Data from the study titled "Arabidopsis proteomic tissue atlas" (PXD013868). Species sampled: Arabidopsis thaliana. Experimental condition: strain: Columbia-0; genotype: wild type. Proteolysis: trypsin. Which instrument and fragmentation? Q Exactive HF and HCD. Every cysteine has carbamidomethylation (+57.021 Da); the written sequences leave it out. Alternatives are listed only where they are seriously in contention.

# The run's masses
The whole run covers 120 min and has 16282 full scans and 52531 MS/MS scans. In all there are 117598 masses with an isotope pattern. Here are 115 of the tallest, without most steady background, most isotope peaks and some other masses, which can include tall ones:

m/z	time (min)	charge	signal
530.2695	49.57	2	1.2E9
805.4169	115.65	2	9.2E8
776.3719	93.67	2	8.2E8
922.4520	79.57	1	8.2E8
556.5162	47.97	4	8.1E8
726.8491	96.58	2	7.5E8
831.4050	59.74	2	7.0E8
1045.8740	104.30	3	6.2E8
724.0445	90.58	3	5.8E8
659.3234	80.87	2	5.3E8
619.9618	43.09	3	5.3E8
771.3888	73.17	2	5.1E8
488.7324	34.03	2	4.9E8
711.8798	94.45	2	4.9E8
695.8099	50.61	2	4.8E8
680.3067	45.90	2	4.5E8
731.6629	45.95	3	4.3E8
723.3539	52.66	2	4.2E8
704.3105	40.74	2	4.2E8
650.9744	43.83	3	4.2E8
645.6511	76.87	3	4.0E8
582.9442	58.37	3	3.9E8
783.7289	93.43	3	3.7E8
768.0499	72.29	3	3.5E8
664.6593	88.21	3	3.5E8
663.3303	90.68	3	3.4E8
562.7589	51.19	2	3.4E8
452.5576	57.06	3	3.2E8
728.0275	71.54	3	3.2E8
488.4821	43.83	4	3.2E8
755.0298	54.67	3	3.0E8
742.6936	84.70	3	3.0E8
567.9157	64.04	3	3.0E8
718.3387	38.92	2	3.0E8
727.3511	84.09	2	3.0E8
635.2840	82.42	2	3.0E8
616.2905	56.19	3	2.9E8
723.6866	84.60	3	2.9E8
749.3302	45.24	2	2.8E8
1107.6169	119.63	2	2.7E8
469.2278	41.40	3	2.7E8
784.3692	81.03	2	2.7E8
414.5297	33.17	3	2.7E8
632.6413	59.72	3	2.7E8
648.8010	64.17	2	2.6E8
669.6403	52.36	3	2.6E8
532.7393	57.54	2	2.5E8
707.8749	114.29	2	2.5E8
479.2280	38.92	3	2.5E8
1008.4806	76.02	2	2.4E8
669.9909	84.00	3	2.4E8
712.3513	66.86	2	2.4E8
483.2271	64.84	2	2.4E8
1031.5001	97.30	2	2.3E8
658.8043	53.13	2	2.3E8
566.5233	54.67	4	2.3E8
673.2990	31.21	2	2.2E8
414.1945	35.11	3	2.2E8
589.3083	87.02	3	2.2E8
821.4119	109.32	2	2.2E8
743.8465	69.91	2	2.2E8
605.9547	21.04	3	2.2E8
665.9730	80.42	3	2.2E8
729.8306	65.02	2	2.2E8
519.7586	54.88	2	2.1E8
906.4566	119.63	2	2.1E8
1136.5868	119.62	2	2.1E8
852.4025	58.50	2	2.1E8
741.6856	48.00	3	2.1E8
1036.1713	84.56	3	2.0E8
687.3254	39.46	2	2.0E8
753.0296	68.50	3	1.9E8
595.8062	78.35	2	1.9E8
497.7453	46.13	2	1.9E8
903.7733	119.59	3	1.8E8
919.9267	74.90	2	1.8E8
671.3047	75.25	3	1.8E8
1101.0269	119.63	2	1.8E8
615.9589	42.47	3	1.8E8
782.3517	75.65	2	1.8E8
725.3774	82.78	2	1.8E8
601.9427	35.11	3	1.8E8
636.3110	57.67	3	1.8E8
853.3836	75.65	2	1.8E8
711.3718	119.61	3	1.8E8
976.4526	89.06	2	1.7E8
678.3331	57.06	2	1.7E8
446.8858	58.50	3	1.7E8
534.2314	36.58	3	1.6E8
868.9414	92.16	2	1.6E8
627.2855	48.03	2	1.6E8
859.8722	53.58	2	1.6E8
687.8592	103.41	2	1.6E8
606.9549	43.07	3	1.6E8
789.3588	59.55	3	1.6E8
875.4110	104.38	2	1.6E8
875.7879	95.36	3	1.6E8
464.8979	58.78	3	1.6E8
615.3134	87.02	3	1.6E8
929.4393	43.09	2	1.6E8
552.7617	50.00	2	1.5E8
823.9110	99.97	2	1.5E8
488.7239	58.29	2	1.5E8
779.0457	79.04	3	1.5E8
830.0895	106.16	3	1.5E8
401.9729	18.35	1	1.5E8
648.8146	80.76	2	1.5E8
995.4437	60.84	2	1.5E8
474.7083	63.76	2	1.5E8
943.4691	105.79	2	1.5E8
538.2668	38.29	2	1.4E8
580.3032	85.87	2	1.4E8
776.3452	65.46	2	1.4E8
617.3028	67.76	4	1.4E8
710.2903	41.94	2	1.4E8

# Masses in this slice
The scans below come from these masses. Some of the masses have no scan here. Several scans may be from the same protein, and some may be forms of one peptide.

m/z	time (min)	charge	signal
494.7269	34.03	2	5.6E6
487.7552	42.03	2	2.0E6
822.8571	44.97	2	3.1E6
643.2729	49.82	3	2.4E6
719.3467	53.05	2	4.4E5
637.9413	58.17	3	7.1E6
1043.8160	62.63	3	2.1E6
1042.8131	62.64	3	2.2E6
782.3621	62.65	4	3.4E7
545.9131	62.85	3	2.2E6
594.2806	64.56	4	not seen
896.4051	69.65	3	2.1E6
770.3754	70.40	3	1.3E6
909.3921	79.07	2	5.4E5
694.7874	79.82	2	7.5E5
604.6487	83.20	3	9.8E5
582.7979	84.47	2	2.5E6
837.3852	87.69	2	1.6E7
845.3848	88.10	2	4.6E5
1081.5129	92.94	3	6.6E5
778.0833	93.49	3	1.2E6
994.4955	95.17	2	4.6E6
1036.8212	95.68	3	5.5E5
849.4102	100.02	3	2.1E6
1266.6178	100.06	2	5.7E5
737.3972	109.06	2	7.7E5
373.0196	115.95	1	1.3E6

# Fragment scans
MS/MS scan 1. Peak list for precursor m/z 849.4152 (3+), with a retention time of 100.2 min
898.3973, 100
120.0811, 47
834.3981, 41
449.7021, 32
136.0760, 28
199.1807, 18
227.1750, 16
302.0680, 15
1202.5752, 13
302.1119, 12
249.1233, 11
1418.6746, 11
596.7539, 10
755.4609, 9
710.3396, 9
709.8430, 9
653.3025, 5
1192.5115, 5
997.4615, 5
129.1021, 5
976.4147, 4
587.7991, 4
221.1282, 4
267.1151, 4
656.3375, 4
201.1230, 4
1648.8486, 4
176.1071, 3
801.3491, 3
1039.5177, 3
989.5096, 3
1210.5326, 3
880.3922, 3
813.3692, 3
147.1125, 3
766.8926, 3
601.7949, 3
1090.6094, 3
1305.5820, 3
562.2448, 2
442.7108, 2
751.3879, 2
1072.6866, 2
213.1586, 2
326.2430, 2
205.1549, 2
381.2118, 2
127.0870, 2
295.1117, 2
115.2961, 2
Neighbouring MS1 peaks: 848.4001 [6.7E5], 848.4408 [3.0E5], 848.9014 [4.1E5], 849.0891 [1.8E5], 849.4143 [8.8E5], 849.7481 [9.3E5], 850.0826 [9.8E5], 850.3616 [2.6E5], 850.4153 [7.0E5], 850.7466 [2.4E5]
Annotated peaks: {"120.0811": "immonium F", "129.1021": "y1-H2O+", "136.0760": "immonium Y", "147.1125": "y1+", "199.1807": "a2+", "201.1230": "int SL", "213.1586": "int LV", "227.1750": "b2+", "381.2118": "y3+", "449.7021": "y8++", "601.7949": "b10++", "709.8430": "b12-H2O++", "710.3396": "b12-H2O++ isotope", "801.3491": "y7+", "834.3981": "y8-CH4SO+", "880.3922": "y8-H2O+", "898.3973": "y8+", "997.4615": "y9+", "1039.5177": "b9+", "1202.5752": "b10+", "1418.6746": "b12-H2O+", "1648.8486": "b14+"}
Rank 1: ILPVHYSDNYFSLVPGESM[+15.9949]SFK
How sure: good

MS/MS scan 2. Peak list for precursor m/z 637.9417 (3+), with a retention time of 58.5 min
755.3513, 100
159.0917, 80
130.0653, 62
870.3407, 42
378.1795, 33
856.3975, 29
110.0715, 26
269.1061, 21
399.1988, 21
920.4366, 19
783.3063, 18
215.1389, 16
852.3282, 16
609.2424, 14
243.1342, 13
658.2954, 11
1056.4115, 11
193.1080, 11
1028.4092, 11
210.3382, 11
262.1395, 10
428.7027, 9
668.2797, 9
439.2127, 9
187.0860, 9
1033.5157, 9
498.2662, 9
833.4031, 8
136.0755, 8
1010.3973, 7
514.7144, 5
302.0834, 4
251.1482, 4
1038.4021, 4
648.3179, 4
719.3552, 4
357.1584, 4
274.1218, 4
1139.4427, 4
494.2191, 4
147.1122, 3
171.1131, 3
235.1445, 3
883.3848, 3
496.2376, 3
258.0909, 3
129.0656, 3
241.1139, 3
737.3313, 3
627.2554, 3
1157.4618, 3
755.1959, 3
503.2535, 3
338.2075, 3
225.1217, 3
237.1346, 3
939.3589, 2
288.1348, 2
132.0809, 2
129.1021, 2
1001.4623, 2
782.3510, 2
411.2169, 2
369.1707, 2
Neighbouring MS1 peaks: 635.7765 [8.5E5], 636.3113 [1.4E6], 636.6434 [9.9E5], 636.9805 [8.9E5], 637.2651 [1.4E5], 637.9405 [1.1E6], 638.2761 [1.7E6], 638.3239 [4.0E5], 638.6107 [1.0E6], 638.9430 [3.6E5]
Annotated peaks: {"110.0715": "immonium H", "129.1021": "y1-H2O+", "147.1122": "y1+", "159.0917": "immonium W", "171.1131": "int GL", "237.1346": "int VH", "241.1139": "a2+", "258.0909": "int PC", "262.1395": "y2+", "269.1061": "b2+", "288.1348": "int WT", "357.1584": "int PCV", "369.1707": "y6-H2O++", "378.1795": "y6++", "399.1988": "y3+", "411.2169": "a4+", "428.7027": "y7++", "439.2127": "b4+", "494.2191": "int PCVH", "496.2376": "b5+", "498.2662": "y4+", "609.2424": "int PCVHD", "658.2954": "y5+", "668.2797": "b7+", "737.3313": "y6-H2O+", "755.3513": "y6+", "783.3063": "b8+", "852.3282": "b9-H2O+", "856.3975": "y7+", "870.3407": "b9+", "1038.4021": "b10-H2O+", "1056.4115": "b10+", "1139.4427": "b11-H2O+", "1157.4618": "b11+"}
Rank 1: HMGLGGDDSWTPCVHDK
How sure: firm

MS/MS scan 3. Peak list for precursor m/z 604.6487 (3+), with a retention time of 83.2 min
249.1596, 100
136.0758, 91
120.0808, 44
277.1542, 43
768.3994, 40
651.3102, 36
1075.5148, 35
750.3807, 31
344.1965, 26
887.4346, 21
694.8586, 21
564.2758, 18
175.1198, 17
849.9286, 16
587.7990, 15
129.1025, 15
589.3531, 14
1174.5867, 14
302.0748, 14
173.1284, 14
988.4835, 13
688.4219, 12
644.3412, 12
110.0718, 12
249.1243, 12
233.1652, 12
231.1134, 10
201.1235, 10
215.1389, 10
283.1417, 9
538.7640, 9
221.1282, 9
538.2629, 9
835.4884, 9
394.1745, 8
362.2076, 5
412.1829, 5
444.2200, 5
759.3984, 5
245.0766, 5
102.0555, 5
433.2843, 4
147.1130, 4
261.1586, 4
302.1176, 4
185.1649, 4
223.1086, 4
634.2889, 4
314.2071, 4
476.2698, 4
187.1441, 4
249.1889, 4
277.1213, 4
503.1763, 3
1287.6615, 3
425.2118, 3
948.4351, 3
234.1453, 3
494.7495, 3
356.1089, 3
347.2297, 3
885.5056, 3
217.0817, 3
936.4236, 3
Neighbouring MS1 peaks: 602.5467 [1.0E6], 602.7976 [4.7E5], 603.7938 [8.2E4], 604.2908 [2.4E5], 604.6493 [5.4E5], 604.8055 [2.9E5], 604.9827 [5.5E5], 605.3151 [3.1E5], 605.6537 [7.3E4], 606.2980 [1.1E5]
Annotated peaks: {"102.0555": "immonium E", "110.0718": "immonium H", "120.0808": "immonium F", "136.0758": "immonium Y", "175.1198": "y1+", "187.1441": "int TL-CO", "215.1389": "int TL", "221.1282": "int FT-CO", "231.1134": "int FT-H2O", "249.1243": "int FT", "249.1596": "a2+", "277.1542": "b2+", "314.2071": "int TLV", "344.1965": "int FTL-H2O", "362.2076": "int FTL", "425.2118": "int VSTH", "444.2200": "y7++", "494.7495": "y8++", "538.2629": "y9++", "538.7640": "y9++ isotope", "564.2758": "y4+", "587.7990": "y10++", "634.2889": "y5-NH3+", "644.3412": "y11++", "651.3102": "y5+", "694.8586": "y12++", "750.3807": "y6+", "759.3984": "y13-H2O++", "768.3994": "y13++", "849.9286": "y14++", "887.4346": "y7+", "988.4835": "y8+", "1075.5148": "y9+", "1174.5867": "y10+", "1287.6615": "y11+"}
Rank 1: IYFTLVSTHVSPYER
How sure: firm
Likely co-fragmented peptide: EDEFVLELSK, charge 2, m/z 604.81; its peaks: y1+ 147.1130, y2+ 234.1453, b2+ 245.0766, y3+ 347.2297, y4+ 476.2698, y5+ 589.3531, y6+ 688.4219, y7+ 835.4884

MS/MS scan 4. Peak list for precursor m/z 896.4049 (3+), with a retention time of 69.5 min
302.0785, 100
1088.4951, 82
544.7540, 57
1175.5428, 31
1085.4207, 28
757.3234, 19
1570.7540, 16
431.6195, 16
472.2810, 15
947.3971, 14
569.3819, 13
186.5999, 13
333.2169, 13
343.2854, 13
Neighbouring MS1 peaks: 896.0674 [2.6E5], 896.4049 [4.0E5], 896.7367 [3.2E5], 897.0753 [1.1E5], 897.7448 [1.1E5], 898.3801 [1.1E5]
Annotated peaks: {"472.2810": "y4+", "544.7540": "y10++", "1085.4207": "b9+", "1088.4951": "y10+", "1175.5428": "y11+"}
Rank 1: DHIETAECELVDVSPGCSSQPEVK at M+1
How sure: tentative

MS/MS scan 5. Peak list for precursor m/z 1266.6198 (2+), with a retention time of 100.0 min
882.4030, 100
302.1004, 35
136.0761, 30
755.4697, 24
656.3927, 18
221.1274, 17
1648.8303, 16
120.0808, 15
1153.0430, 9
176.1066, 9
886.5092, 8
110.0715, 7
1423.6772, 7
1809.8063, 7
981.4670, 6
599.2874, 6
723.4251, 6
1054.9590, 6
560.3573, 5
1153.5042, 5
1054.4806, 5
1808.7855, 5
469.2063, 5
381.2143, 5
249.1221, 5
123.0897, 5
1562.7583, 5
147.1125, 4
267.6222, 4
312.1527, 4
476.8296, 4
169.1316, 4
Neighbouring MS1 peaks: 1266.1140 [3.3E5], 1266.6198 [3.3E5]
Annotated peaks: {"110.0715": "immonium H", "120.0808": "immonium F", "136.0761": "immonium Y", "147.1125": "y1+", "381.2143": "y3+", "560.3573": "b5+", "599.2874": "y5+", "723.4251": "b6+", "882.4030": "y8+", "981.4670": "y9+", "1054.4806": "y18++", "1648.8303": "b14+"}
Rank 1: ILPVHYSDNYFSLVPGESMSFK at M+2
How sure: good

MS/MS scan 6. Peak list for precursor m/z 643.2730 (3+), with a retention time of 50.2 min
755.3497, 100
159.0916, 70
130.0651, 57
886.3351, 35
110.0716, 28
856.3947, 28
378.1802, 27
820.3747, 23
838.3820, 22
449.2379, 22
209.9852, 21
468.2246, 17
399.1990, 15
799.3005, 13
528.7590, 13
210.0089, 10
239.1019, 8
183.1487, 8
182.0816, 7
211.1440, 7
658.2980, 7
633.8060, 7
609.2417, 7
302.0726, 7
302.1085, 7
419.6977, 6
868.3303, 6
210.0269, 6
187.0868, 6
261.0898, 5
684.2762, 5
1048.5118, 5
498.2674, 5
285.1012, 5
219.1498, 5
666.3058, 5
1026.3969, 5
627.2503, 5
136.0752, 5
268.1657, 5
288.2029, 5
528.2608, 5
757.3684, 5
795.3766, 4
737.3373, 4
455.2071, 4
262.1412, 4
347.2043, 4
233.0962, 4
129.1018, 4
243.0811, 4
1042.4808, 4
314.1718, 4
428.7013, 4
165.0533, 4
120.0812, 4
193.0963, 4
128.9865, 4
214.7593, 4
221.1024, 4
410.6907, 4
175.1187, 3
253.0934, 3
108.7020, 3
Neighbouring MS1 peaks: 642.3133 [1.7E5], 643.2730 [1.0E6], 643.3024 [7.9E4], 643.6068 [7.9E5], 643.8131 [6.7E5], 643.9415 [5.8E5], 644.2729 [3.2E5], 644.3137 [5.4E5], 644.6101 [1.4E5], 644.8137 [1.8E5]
Against scan 2, this peptide measures about 15.99 Da heavier. The peaks in common include scan 2's y2+, y3+, y4+, y5+, y6+, y6++, y7+ and y7++. Shifted by that mass: scan 2's b2+ to 285.1012, b4+ to 455.2071, b7+ to 684.2762, b8+ to 799.3005, b9+ to 886.3351.
Annotated peaks: {"110.0716": "immonium H", "129.1018": "y1-H2O+", "159.0916": "immonium W", "221.1024": "b2-CH4SO+", "253.0934": "int HD", "262.1412": "y2+", "285.1012": "b2+", "378.1802": "y6++", "399.1990": "y3+", "419.6977": "y7-H2O++", "428.7013": "y7++", "455.2071": "b4+", "498.2674": "y4+", "609.2417": "int PCVHD", "658.2980": "y5+", "684.2762": "b7+", "737.3373": "y6-H2O+", "755.3497": "y6+", "799.3005": "b8+", "838.3820": "y7-H2O+", "856.3947": "y7+", "868.3303": "b9-H2O+", "886.3351": "b9+", "1042.4808": "y8+"}
Rank 1: HM[+15.9949]GLGGDDSWTPCVHDK
How sure: firm

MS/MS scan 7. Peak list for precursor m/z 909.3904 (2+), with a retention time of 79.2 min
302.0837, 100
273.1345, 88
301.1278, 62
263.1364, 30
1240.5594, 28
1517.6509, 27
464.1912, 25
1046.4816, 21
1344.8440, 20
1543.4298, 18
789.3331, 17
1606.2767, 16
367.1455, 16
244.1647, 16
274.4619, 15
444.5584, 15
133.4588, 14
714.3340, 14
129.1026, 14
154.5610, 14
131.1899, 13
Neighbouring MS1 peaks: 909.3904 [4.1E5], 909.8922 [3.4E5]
Annotated peaks: {"129.1026": "y1-H2O+", "244.1647": "y2+", "273.1345": "a2+", "301.1278": "b2+", "464.1912": "b3+", "1517.6509": "y13+"}
Rank 1: NWYNSEGFSCELSPK
How sure: good

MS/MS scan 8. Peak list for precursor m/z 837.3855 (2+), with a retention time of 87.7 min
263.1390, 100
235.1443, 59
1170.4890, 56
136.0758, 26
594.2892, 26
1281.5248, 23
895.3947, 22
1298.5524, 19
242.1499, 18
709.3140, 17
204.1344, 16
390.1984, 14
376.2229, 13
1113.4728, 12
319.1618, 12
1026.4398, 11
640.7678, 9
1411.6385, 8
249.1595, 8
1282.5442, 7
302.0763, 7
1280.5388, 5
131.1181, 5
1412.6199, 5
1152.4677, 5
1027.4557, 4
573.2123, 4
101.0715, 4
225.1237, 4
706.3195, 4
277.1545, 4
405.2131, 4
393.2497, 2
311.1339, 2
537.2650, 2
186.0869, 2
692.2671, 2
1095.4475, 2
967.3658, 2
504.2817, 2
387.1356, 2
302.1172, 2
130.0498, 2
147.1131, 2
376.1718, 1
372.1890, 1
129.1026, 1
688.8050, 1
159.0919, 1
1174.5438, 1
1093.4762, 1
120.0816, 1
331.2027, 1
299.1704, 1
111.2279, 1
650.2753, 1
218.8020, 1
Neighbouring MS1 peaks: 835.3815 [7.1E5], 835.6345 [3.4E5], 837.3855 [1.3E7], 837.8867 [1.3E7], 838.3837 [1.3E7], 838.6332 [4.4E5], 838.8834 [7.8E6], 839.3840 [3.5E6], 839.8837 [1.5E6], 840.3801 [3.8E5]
Annotated peaks: {"101.0715": "immonium Q", "120.0816": "immonium F", "129.1026": "y1-H2O+", "136.0758": "immonium Y", "147.1131": "y1+", "159.0919": "immonium W", "186.0869": "int QG", "204.1344": "y2+", "235.1443": "a2+", "242.1499": "int IQ", "249.1595": "int YI-CO", "263.1390": "b2+", "277.1545": "int YI", "299.1704": "int IQG", "319.1618": "y3+", "372.1890": "y4-H2O+", "376.2229": "b3+", "390.1984": "y4+", "405.2131": "int YIQ", "504.2817": "b4+", "537.2650": "y5+", "594.2892": "y6+", "640.7678": "y12-H2O++", "706.3195": "y13++", "709.3140": "y7+", "895.3947": "y8+", "1026.4398": "y9+", "1095.4475": "y10-H2O+", "1113.4728": "y10+", "1170.4890": "y11+", "1280.5388": "y12-H2O+", "1281.5248": "y12-NH3+", "1298.5524": "y12+", "1411.6385": "y13+"}
Rank 1: VYIQGSMWDGFADGK
How sure: firm

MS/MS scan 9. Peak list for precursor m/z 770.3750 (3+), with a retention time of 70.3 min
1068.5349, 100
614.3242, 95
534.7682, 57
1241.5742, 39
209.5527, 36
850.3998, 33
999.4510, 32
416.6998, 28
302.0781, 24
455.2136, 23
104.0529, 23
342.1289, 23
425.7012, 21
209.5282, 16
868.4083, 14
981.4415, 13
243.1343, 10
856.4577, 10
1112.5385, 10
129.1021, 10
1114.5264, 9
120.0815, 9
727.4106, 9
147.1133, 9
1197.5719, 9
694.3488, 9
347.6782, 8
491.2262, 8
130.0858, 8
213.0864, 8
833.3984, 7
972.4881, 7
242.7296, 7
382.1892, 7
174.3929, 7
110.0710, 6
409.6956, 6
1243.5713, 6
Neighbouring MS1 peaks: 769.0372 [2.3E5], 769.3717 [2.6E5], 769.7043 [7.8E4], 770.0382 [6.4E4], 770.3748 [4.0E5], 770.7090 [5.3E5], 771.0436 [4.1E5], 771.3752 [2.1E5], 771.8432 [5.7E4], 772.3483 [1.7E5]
Annotated peaks: {"104.0529": "immonium M", "110.0710": "immonium H", "129.1021": "y1-H2O+", "130.0858": "y1-NH3+", "147.1133": "y1+", "213.0864": "int PD", "243.1343": "int EI", "342.1289": "int EPD", "347.6782": "b6++", "382.1892": "b7-H2O++", "425.7012": "b8-H2O++", "455.2136": "int LEPD", "491.2262": "b9-H2O++", "534.7682": "y10++", "614.3242": "y6+", "694.3488": "b6+", "727.4106": "y7+", "850.3998": "b8-H2O+", "856.4577": "y8+", "868.4083": "b8+", "981.4415": "b9-H2O+", "999.4510": "b9+", "1068.5349": "y10+", "1112.5385": "b10+", "1197.5719": "y11+", "1241.5742": "b11+"}
Rank 1: HSVEIQSSMLEPDELPNAGQK
How sure: good

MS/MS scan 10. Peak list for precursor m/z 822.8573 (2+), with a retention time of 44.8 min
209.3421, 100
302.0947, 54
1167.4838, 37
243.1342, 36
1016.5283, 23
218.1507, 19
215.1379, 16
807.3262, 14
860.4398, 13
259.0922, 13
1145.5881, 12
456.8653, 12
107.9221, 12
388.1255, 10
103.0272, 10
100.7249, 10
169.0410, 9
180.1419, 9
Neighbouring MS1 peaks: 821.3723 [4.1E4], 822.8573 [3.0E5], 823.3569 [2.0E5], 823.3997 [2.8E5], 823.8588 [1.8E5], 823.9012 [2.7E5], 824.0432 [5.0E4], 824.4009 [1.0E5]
Annotated peaks: {"218.1507": "y2+", "807.3262": "y7+", "1167.4838": "y10+"}
Rank 1: VGSAYTQMEDTDEAK
How sure: tentative

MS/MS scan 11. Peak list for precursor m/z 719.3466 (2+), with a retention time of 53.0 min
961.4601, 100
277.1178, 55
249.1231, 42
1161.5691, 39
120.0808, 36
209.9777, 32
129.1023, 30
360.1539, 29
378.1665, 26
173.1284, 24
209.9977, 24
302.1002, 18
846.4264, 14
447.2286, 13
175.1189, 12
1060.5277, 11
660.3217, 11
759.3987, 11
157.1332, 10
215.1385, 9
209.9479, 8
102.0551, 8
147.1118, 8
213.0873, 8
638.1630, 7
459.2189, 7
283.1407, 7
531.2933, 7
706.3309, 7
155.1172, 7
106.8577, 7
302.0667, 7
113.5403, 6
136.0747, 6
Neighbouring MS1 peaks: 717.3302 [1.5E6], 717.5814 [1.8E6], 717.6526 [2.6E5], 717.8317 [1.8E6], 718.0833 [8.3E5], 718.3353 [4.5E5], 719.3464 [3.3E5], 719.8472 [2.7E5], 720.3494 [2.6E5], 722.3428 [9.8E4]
Annotated peaks: {"102.0551": "immonium E", "120.0808": "immonium F", "175.1189": "y1+", "249.1231": "a2+", "277.1178": "b2+", "360.1539": "b3-H2O+", "378.1665": "b3+", "459.2189": "b4-H2O+", "531.2933": "y4+", "660.3217": "y5+", "759.3987": "y6+", "846.4264": "y7+", "961.4601": "y8+", "1060.5277": "y9+", "1161.5691": "y10+"}
Rank 1: FETVN[+0.9840]SVEEQVR
How sure: firm

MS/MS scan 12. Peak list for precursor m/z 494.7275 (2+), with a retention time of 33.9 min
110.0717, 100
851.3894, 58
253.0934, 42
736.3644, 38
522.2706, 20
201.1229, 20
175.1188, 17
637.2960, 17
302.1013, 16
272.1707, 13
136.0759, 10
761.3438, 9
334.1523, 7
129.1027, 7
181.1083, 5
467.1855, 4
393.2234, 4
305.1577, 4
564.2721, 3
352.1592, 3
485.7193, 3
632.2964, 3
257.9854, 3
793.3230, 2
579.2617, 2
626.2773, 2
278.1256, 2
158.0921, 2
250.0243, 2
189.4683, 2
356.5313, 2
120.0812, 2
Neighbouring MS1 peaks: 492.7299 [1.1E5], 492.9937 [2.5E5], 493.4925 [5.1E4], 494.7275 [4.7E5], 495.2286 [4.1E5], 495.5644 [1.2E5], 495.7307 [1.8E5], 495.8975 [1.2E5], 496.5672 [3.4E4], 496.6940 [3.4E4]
Annotated peaks: {"110.0717": "immonium H", "120.0812": "immonium F", "158.0921": "y1-NH3+", "175.1188": "y1+", "253.0934": "b2+", "305.1577": "y2-NH3+", "334.1523": "b3-H2O+", "352.1592": "b3+", "393.2234": "y3+", "467.1855": "b4+", "485.7193": "precursor-H2O++", "522.2706": "y4+", "637.2960": "y5+", "736.3644": "y6+", "851.3894": "y7+"}
Rank 1: HDVDEAFR
How sure: firm

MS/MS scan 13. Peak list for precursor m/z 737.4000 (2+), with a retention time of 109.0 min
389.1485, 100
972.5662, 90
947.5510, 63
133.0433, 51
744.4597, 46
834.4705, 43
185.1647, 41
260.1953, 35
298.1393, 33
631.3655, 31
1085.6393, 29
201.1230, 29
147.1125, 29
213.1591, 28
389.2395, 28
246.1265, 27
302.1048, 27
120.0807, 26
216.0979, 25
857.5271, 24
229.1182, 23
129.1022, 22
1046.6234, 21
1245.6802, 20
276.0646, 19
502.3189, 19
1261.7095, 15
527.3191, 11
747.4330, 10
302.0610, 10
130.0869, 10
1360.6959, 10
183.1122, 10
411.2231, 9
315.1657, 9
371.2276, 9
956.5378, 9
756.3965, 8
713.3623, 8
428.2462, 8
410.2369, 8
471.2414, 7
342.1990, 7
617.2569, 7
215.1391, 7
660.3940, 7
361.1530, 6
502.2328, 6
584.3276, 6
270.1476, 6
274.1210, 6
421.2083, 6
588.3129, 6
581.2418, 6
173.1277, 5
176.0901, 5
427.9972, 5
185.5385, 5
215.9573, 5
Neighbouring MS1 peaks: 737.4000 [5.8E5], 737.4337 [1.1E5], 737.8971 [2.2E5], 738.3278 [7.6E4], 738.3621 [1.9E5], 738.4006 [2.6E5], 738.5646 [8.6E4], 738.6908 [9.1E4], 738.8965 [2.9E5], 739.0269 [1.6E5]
Annotated peaks: {"129.1022": "y1-H2O+", "130.0869": "y1-NH3+", "133.0433": "immonium C(cam)", "147.1125": "y1+", "201.1230": "a2+", "229.1182": "b2+", "246.1265": "int CL-CO", "260.1953": "y2+", "274.1210": "int CL", "276.0646": "int DC", "342.1990": "int LDL", "361.1530": "a3+", "371.2276": "y3-H2O+", "389.1485": "b3+", "389.2395": "y3+", "471.2414": "int DLLE", "502.2328": "b4+", "502.3189": "y4+", "617.2569": "b5+", "631.3655": "y5+", "744.4597": "y6+", "857.5271": "y7+", "972.5662": "y8+", "1085.6393": "y9+", "1245.6802": "y10+", "1360.6959": "y11+"}
Rank 1: LDCLDLLEIEIK
How sure: firm
Likely co-fragmented peptide: LVSQVISSLTASLR, charge 2, m/z 737.43; its peaks: b2+ 213.1591, b5+ 527.3191, y7+ 747.4330, y8+ 834.4705, y9+ 947.5510, y10+ 1046.6234, y12+ 1261.7095

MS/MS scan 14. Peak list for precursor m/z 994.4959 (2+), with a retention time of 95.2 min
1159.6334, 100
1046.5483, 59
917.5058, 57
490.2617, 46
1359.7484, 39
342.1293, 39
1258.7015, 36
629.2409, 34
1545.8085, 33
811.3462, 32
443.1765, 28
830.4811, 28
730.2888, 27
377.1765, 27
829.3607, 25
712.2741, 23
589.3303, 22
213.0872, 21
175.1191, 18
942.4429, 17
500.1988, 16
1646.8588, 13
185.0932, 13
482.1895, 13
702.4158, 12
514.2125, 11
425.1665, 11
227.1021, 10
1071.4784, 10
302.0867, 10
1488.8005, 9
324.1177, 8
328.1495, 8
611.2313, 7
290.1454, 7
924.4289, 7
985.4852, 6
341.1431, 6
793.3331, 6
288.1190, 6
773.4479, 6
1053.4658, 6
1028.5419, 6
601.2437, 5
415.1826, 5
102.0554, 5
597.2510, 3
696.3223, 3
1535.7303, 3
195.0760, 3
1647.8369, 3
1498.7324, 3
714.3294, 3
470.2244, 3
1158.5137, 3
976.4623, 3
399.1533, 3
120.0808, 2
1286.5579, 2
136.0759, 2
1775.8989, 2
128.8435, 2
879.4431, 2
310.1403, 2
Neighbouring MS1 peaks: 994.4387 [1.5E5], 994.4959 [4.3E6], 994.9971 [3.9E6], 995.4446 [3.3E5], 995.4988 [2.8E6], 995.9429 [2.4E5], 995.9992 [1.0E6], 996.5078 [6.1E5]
Annotated peaks: {"102.0554": "immonium E", "175.1191": "y1+", "185.0932": "a2+", "195.0760": "b2-H2O+", "213.0872": "b2+", "227.1021": "int PE", "288.1190": "int ETG", "290.1454": "y2+", "310.1403": "int PET-H2O", "324.1177": "b3-H2O+", "328.1495": "int PET", "342.1293": "b3+", "377.1765": "y3+", "415.1826": "a4+", "425.1665": "b4-H2O+", "443.1765": "b4+", "482.1895": "b5-H2O+", "490.2617": "y4+", "500.1988": "b5+", "514.2125": "int PETGE", "589.3303": "y5+", "601.2437": "a6+", "611.2313": "b6-H2O+", "629.2409": "b6+", "702.4158": "y6+", "712.2741": "b7-H2O+", "730.2888": "b7+", "773.4479": "y7+", "811.3462": "b8-H2O+", "829.3607": "b8+", "830.4811": "y8+", "879.4431": "y17-H2O++", "917.5058": "y9+", "924.4289": "b9-H2O+", "942.4429": "b9+", "985.4852": "precursor-H2O++", "1028.5419": "y10-H2O+", "1046.5483": "y10+", "1053.4658": "b10-H2O+", "1071.4784": "b10+", "1158.5137": "b11+", "1159.6334": "y11+", "1258.7015": "y12+", "1359.7484": "y13+", "1488.8005": "y14+", "1498.7324": "b15+", "1545.8085": "y15+", "1646.8588": "y16+", "1775.8989": "y17+"}
Rank 1: DPETGETVLESGALVLSDR
How sure: firm

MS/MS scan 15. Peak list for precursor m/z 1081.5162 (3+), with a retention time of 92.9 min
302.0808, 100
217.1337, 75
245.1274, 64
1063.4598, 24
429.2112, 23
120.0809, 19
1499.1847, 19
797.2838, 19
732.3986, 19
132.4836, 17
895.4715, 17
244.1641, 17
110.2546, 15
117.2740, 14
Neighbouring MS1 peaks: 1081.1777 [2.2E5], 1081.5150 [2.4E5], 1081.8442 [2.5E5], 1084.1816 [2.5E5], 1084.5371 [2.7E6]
Annotated peaks: {"120.0809": "immonium F", "217.1337": "a2+", "244.1641": "y2+", "245.1274": "b2+", "429.2112": "b4+", "1499.1847": "y29++"}
Rank 1: FPPSPDAVGGMDVHLETVVTEDTDSNSSLPK at M+1
How sure: tentative

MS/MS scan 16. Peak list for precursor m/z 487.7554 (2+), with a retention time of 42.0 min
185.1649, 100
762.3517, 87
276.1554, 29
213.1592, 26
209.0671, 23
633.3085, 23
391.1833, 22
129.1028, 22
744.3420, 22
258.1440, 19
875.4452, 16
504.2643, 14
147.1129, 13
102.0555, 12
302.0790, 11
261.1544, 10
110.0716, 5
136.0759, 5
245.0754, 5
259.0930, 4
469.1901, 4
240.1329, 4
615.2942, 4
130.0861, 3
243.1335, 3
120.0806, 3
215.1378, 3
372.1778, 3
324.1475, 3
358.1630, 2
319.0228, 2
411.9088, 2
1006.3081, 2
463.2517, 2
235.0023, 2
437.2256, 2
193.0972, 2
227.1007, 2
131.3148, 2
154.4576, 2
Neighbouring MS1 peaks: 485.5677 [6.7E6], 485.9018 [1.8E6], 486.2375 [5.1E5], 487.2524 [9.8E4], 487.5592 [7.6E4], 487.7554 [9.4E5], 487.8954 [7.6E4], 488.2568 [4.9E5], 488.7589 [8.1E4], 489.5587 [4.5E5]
Annotated peaks: {"102.0555": "immonium E", "129.1028": "y1-H2O+", "130.0861": "y1-NH3+", "147.1129": "y1+", "185.1649": "a2+", "213.1592": "b2+", "215.1378": "int IE-CO", "243.1335": "int IE", "245.0754": "int DE", "258.1440": "y2-H2O+", "259.0930": "int EE", "276.1554": "y2+", "358.1630": "int ELD", "372.1778": "int IEE", "391.1833": "y3+", "504.2643": "y4+", "615.2942": "y5-H2O+", "633.3085": "y5+", "744.3420": "y6-H2O+", "762.3517": "y6+", "875.4452": "y7+"}
Rank 1: VIEELDEK
How sure: firm

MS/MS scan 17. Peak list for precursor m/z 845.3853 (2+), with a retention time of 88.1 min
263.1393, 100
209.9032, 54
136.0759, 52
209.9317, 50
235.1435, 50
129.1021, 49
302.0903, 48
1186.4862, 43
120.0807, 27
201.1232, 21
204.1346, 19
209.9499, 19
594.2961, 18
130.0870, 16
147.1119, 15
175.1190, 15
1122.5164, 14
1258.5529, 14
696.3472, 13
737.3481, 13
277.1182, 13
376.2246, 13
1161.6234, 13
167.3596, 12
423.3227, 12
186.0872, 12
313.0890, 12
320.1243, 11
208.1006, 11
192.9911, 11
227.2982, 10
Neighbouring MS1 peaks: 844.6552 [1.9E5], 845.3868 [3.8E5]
Compared with scan 8, the neutral mass is about 16.00 Da heavier. Shared peaks include scan 8's b2+, b3+, y1+, y2+ and y6+. Moved by the same mass: scan 8's y11+ to 1186.4862.
Annotated peaks: {"120.0807": "immonium F", "129.1021": "y1-H2O+", "130.0870": "y1-NH3+", "136.0759": "immonium Y", "147.1119": "y1+", "186.0872": "int QG", "204.1346": "y2+", "235.1435": "a2+", "263.1393": "b2+", "320.1243": "int DGF", "376.2246": "b3+", "594.2961": "y6+", "1186.4862": "y11+"}
Rank 1: VYIQGSM[+15.9949]WDGFADGK
How sure: good

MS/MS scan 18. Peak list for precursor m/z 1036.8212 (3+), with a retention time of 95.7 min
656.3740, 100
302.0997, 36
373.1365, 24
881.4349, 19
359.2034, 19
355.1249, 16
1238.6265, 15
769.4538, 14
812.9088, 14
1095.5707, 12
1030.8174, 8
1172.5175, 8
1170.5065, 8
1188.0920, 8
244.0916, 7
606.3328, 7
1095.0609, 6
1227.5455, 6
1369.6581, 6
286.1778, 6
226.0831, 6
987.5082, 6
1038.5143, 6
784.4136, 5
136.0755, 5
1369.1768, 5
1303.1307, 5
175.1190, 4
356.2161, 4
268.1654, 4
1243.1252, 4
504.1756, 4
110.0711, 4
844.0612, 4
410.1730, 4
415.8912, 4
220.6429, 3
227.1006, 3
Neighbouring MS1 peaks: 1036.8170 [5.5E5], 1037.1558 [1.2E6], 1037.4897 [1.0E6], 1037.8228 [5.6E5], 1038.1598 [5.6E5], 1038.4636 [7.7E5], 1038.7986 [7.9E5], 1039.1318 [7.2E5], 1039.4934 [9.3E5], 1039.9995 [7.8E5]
Annotated peaks: {"110.0711": "immonium H", "175.1190": "y1+", "226.0831": "b2-H2O+", "244.0916": "b2+", "355.1249": "b3-H2O+", "359.2034": "y3+", "373.1365": "b3+", "504.1756": "b4+", "606.3328": "y11++", "656.3740": "y6+", "769.4538": "y7+", "812.9088": "y16++", "881.4349": "y17++", "987.5082": "y19++", "1030.8174": "precursor-H2O+++", "1095.0609": "y21++", "1095.5707": "y21++ isotope", "1170.5065": "b21++", "1188.0920": "y22++", "1238.6265": "y23++", "1303.1307": "y24++"}
Rank 1: ENEMETWNTLVHGPGSDSFAHIPSIPSR
How sure: firm

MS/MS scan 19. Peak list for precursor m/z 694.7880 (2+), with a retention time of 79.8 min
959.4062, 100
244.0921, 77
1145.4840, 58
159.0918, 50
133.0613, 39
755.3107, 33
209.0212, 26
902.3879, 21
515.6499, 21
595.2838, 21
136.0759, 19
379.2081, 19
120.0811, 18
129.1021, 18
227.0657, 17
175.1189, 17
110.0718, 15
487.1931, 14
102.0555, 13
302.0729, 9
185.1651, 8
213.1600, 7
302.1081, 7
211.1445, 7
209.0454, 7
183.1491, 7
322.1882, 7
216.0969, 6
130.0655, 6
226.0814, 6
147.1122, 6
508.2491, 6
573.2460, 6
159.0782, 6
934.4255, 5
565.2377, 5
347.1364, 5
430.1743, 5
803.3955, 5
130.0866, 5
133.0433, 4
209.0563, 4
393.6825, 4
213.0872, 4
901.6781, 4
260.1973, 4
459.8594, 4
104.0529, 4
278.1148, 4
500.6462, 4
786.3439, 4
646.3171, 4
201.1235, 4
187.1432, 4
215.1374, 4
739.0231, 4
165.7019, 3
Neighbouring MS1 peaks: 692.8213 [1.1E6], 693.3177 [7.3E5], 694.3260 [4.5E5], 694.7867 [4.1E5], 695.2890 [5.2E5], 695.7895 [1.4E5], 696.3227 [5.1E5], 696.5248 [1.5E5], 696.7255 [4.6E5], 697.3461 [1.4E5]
Annotated peaks: {"102.0555": "immonium E", "120.0811": "immonium F", "133.0433": "immonium C(cam)", "159.0918": "immonium W", "175.1189": "y1+", "216.0969": "a2+", "226.0814": "b2-H2O+", "227.0657": "b2-NH3+", "244.0921": "b2+", "322.1882": "y2+", "379.2081": "y3+", "430.1743": "b3+", "487.1931": "b4+", "508.2491": "y4+", "573.2460": "y9++", "595.2838": "y5+", "755.3107": "y6+", "902.3879": "y7+", "959.4062": "y8+", "1145.4840": "y9+"}
Rank 1: DQWGFCSEGFR
How sure: firm

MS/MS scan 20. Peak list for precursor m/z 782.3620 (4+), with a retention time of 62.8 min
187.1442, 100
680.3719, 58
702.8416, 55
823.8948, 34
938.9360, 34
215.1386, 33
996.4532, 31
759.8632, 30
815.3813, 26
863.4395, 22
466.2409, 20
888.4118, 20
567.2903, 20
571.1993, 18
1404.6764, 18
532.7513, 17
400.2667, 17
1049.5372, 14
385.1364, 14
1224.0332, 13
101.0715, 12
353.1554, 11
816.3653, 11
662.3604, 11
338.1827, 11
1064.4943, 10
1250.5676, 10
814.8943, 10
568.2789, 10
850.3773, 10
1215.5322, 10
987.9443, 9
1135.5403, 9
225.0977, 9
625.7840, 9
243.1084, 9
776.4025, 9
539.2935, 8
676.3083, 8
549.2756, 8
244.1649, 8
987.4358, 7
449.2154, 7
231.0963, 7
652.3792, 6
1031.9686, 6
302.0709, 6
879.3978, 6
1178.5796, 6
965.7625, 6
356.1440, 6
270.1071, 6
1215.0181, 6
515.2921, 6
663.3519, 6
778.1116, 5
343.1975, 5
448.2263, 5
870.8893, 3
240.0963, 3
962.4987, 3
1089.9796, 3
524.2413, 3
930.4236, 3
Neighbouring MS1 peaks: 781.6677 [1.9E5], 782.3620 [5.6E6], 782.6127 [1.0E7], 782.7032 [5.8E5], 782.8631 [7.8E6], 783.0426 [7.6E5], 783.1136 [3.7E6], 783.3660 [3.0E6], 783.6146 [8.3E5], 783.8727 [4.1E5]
Annotated peaks: {"101.0715": "immonium Q", "187.1442": "a2+", "215.1386": "b2+", "225.0977": "int SH", "231.0963": "int TE", "243.1084": "int QN", "244.1649": "y2+", "270.1071": "int PGD", "338.1827": "int SHI", "343.1975": "b3+", "353.1554": "int QSH", "356.1440": "int PEE", "385.1364": "int PGDD", "400.2667": "y3+", "466.2409": "b9-H2O++", "515.2921": "y4+", "524.2413": "b10-NH3++", "532.7513": "b10++", "539.2935": "a5+", "549.2756": "b5-H2O+", "567.2903": "b5+", "568.2789": "b11++", "571.1993": "int PGDDAD", "625.7840": "b12++", "652.3792": "a6+", "662.3604": "y5+", "663.3519": "b6-NH3+", "676.3083": "b13++", "680.3719": "b6+", "702.8416": "y12++", "759.8632": "y13++", "776.4025": "y6+", "778.1116": "precursor-NH3++++", "814.8943": "y14-H2O++", "815.3813": "y14-NH3++", "816.3653": "y22+++", "823.8948": "y14++", "863.4395": "y7+", "879.3978": "y15-H2O++", "888.4118": "y15++", "930.4236": "y16-NH3++", "938.9360": "y16++", "962.4987": "y8+", "987.4358": "y17-H2O++", "987.9443": "y17-NH3++", "996.4532": "y17++", "1031.9686": "y18++", "1049.5372": "y9+", "1064.4943": "b10+", "1135.5403": "b11+", "1178.5796": "y10+", "1215.0181": "y22-H2O++", "1215.5322": "y22-NH3++", "1224.0332": "y22++", "1250.5676": "b12+", "1404.6764": "y12+"}
Rank 1: TLQSHIPGDDADTEQNPEESVSNFDRPK
How sure: firm

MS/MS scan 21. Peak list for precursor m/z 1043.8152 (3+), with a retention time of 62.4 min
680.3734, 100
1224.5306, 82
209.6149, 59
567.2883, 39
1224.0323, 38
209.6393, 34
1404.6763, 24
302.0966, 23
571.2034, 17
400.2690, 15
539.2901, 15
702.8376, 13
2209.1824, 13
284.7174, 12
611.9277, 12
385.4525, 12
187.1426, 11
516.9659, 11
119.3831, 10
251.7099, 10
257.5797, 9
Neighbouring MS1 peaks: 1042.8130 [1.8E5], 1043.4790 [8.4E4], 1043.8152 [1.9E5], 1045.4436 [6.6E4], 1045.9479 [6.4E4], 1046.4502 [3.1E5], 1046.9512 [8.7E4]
Annotated peaks: {"187.1426": "a2+", "302.0966": "int DDA", "400.2690": "y3+", "539.2901": "a5+", "567.2883": "b5+", "571.2034": "int PGDDAD", "680.3734": "b6+", "702.8376": "y12++", "1224.0323": "y22++", "1224.5306": "b23-NH3++", "1404.6763": "y12+"}
Rank 1: TLQSHIPGDDADTEQNPEESVSNFDRPK at M+3
How sure: tentative

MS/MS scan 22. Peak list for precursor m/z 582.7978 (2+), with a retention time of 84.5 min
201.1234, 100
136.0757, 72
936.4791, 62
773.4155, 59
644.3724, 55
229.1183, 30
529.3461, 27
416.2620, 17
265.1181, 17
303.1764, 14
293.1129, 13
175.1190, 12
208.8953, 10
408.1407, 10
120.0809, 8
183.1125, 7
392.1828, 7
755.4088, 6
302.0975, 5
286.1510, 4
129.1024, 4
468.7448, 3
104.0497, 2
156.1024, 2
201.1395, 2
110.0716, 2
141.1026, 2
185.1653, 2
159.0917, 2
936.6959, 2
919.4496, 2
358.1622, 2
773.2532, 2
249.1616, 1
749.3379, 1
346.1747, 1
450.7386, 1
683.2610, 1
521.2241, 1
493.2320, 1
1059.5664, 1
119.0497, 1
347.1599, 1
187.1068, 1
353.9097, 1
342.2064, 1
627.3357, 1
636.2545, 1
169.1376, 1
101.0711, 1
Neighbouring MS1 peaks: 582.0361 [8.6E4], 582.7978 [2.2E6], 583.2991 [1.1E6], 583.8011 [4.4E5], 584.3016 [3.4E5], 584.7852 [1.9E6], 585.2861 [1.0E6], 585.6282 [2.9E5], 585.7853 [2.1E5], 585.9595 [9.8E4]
Annotated peaks: {"101.0711": "immonium Q", "136.0757": "immonium Y", "175.1190": "y1+", "201.1234": "a2+", "229.1183": "b2+", "265.1181": "int YE-CO", "286.1510": "y2-NH3+", "293.1129": "int YE", "303.1764": "y2+", "358.1622": "int EDL", "392.1828": "b3+", "408.1407": "int YED", "416.2620": "y3+", "468.7448": "y7++", "493.2320": "a4+", "521.2241": "b4+", "529.3461": "y4+", "636.2545": "b5+", "644.3724": "y5+", "749.3379": "b6+", "755.4088": "y6-H2O+", "773.4155": "y6+", "919.4496": "y7-NH3+", "936.4791": "y7+"}
Rank 1: DLYEDLIQR
How sure: firm

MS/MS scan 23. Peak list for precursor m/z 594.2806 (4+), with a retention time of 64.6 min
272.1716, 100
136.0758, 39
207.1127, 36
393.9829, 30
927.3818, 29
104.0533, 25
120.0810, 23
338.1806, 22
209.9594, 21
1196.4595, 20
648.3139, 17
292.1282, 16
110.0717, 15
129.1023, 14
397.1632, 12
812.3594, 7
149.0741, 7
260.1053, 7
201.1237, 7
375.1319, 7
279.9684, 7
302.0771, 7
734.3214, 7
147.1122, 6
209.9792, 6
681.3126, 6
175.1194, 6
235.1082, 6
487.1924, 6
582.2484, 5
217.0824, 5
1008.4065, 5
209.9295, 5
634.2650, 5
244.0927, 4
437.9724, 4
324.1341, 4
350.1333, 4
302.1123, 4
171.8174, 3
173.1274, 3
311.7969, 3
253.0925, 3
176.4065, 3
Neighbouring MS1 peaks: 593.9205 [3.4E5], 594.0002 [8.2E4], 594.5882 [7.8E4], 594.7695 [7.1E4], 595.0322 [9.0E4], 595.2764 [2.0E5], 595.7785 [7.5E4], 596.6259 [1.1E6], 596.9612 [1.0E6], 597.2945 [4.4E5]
Annotated peaks: nothing assigned
Rank 1: no peptide assigned

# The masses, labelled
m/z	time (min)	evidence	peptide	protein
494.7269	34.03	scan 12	HDVDEAFR	MCM4
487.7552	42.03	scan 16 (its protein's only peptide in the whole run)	VIEELDEK	SMC2-1 (or a close relative) (rests on one peptide)
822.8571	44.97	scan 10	VGSAYTQMEDTDEAK (uncertain)	SYD, if the peptide is right
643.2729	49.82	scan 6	HM[+15.9949]GLGGDDSWTPCVHDK	beta-galactosidase (A0A7G2EWN3)
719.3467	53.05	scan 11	FETVN[+0.9840]SVEEQVR	SYD
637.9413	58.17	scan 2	HMGLGGDDSWTPCVHDK	beta-galactosidase (A0A7G2EWN3)
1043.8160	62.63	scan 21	TLQSHIPGDDADTEQNPEESVSNFDRPK at M+3 (uncertain)	SYD, if the peptide is right
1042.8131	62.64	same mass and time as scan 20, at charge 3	TLQSHIPGDDADTEQNPEESVSNFDRPK	SYD
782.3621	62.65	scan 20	TLQSHIPGDDADTEQNPEESVSNFDRPK	SYD
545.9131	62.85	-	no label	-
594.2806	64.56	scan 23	no label	-
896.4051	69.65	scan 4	DHIETAECELVDVSPGCSSQPEVK at M+1 (uncertain)	SYD, if the peptide is right
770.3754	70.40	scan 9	HSVEIQSSMLEPDELPNAGQK	SYD
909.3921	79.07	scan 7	NWYNSEGFSCELSPK	beta-galactosidase (A0A7G2EWN3)
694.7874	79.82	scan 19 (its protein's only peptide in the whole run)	DQWGFCSEGFR	NAC001 (rests on one peptide)
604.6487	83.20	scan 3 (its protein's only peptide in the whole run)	IYFTLVSTHVSPYER	BSD domain-containing protein (A0A5S9W0M2) (rests on one peptide)
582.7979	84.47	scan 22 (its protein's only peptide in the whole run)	DLYEDLIQR	BCHB (rests on one peptide)
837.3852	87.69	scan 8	VYIQGSMWDGFADGK	hypothetical protein (A0A7G2DS93)
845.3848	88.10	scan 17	VYIQGSM[+15.9949]WDGFADGK	hypothetical protein (A0A7G2DS93)
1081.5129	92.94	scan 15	FPPSPDAVGGMDVHLETVVTEDTDSNSSLPK at M+1 (uncertain)	SYD, if the peptide is right
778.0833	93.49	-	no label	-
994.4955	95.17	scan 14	DPETGETVLESGALVLSDR	MCM4
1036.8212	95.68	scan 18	ENEMETWNTLVHGPGSDSFAHIPSIPSR	SYD
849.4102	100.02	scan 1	ILPVHYSDNYFSLVPGESM[+15.9949]SFK	hypothetical protein (A0A7G2DS93)
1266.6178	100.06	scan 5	ILPVHYSDNYFSLVPGESMSFK at M+2	hypothetical protein (A0A7G2DS93)
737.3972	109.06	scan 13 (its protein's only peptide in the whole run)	LDCLDLLEIEIK	PCMP-E81 (rests on one peptide)
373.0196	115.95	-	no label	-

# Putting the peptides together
- Scans 1, 5, 8 and 17: 2 peptides of hypothetical protein (AT9943_LOCUS730, A0A7G2DS93). These scans cover residues 981-995 and 1368-1389 of its 1419 residues.
- Scans 2, 6 and 7: 2 peptides of beta-galactosidase (AT9943_LOCUS13609, A0A7G2EWN3). These scans cover residues 349-363 and 1094-1110 of its 1361 residues.
- Scans 9, 11, 18 and 20: 4 peptides of Chromatin structure-remodeling complex protein SYD (SYD, F4IHS2). These scans cover residues 1197-1208, 1284-1311, 2137-2157 and 2414-2441 of its 3574 residues. Scans 4, 10, 15 and 21 may belong here too.
- Scans 12 and 14: 2 peptides of DNA replication licensing factor MCM4 (MCM4, Q0WVF5). These scans cover residues 525-543 and 735-742 of its 847 residues.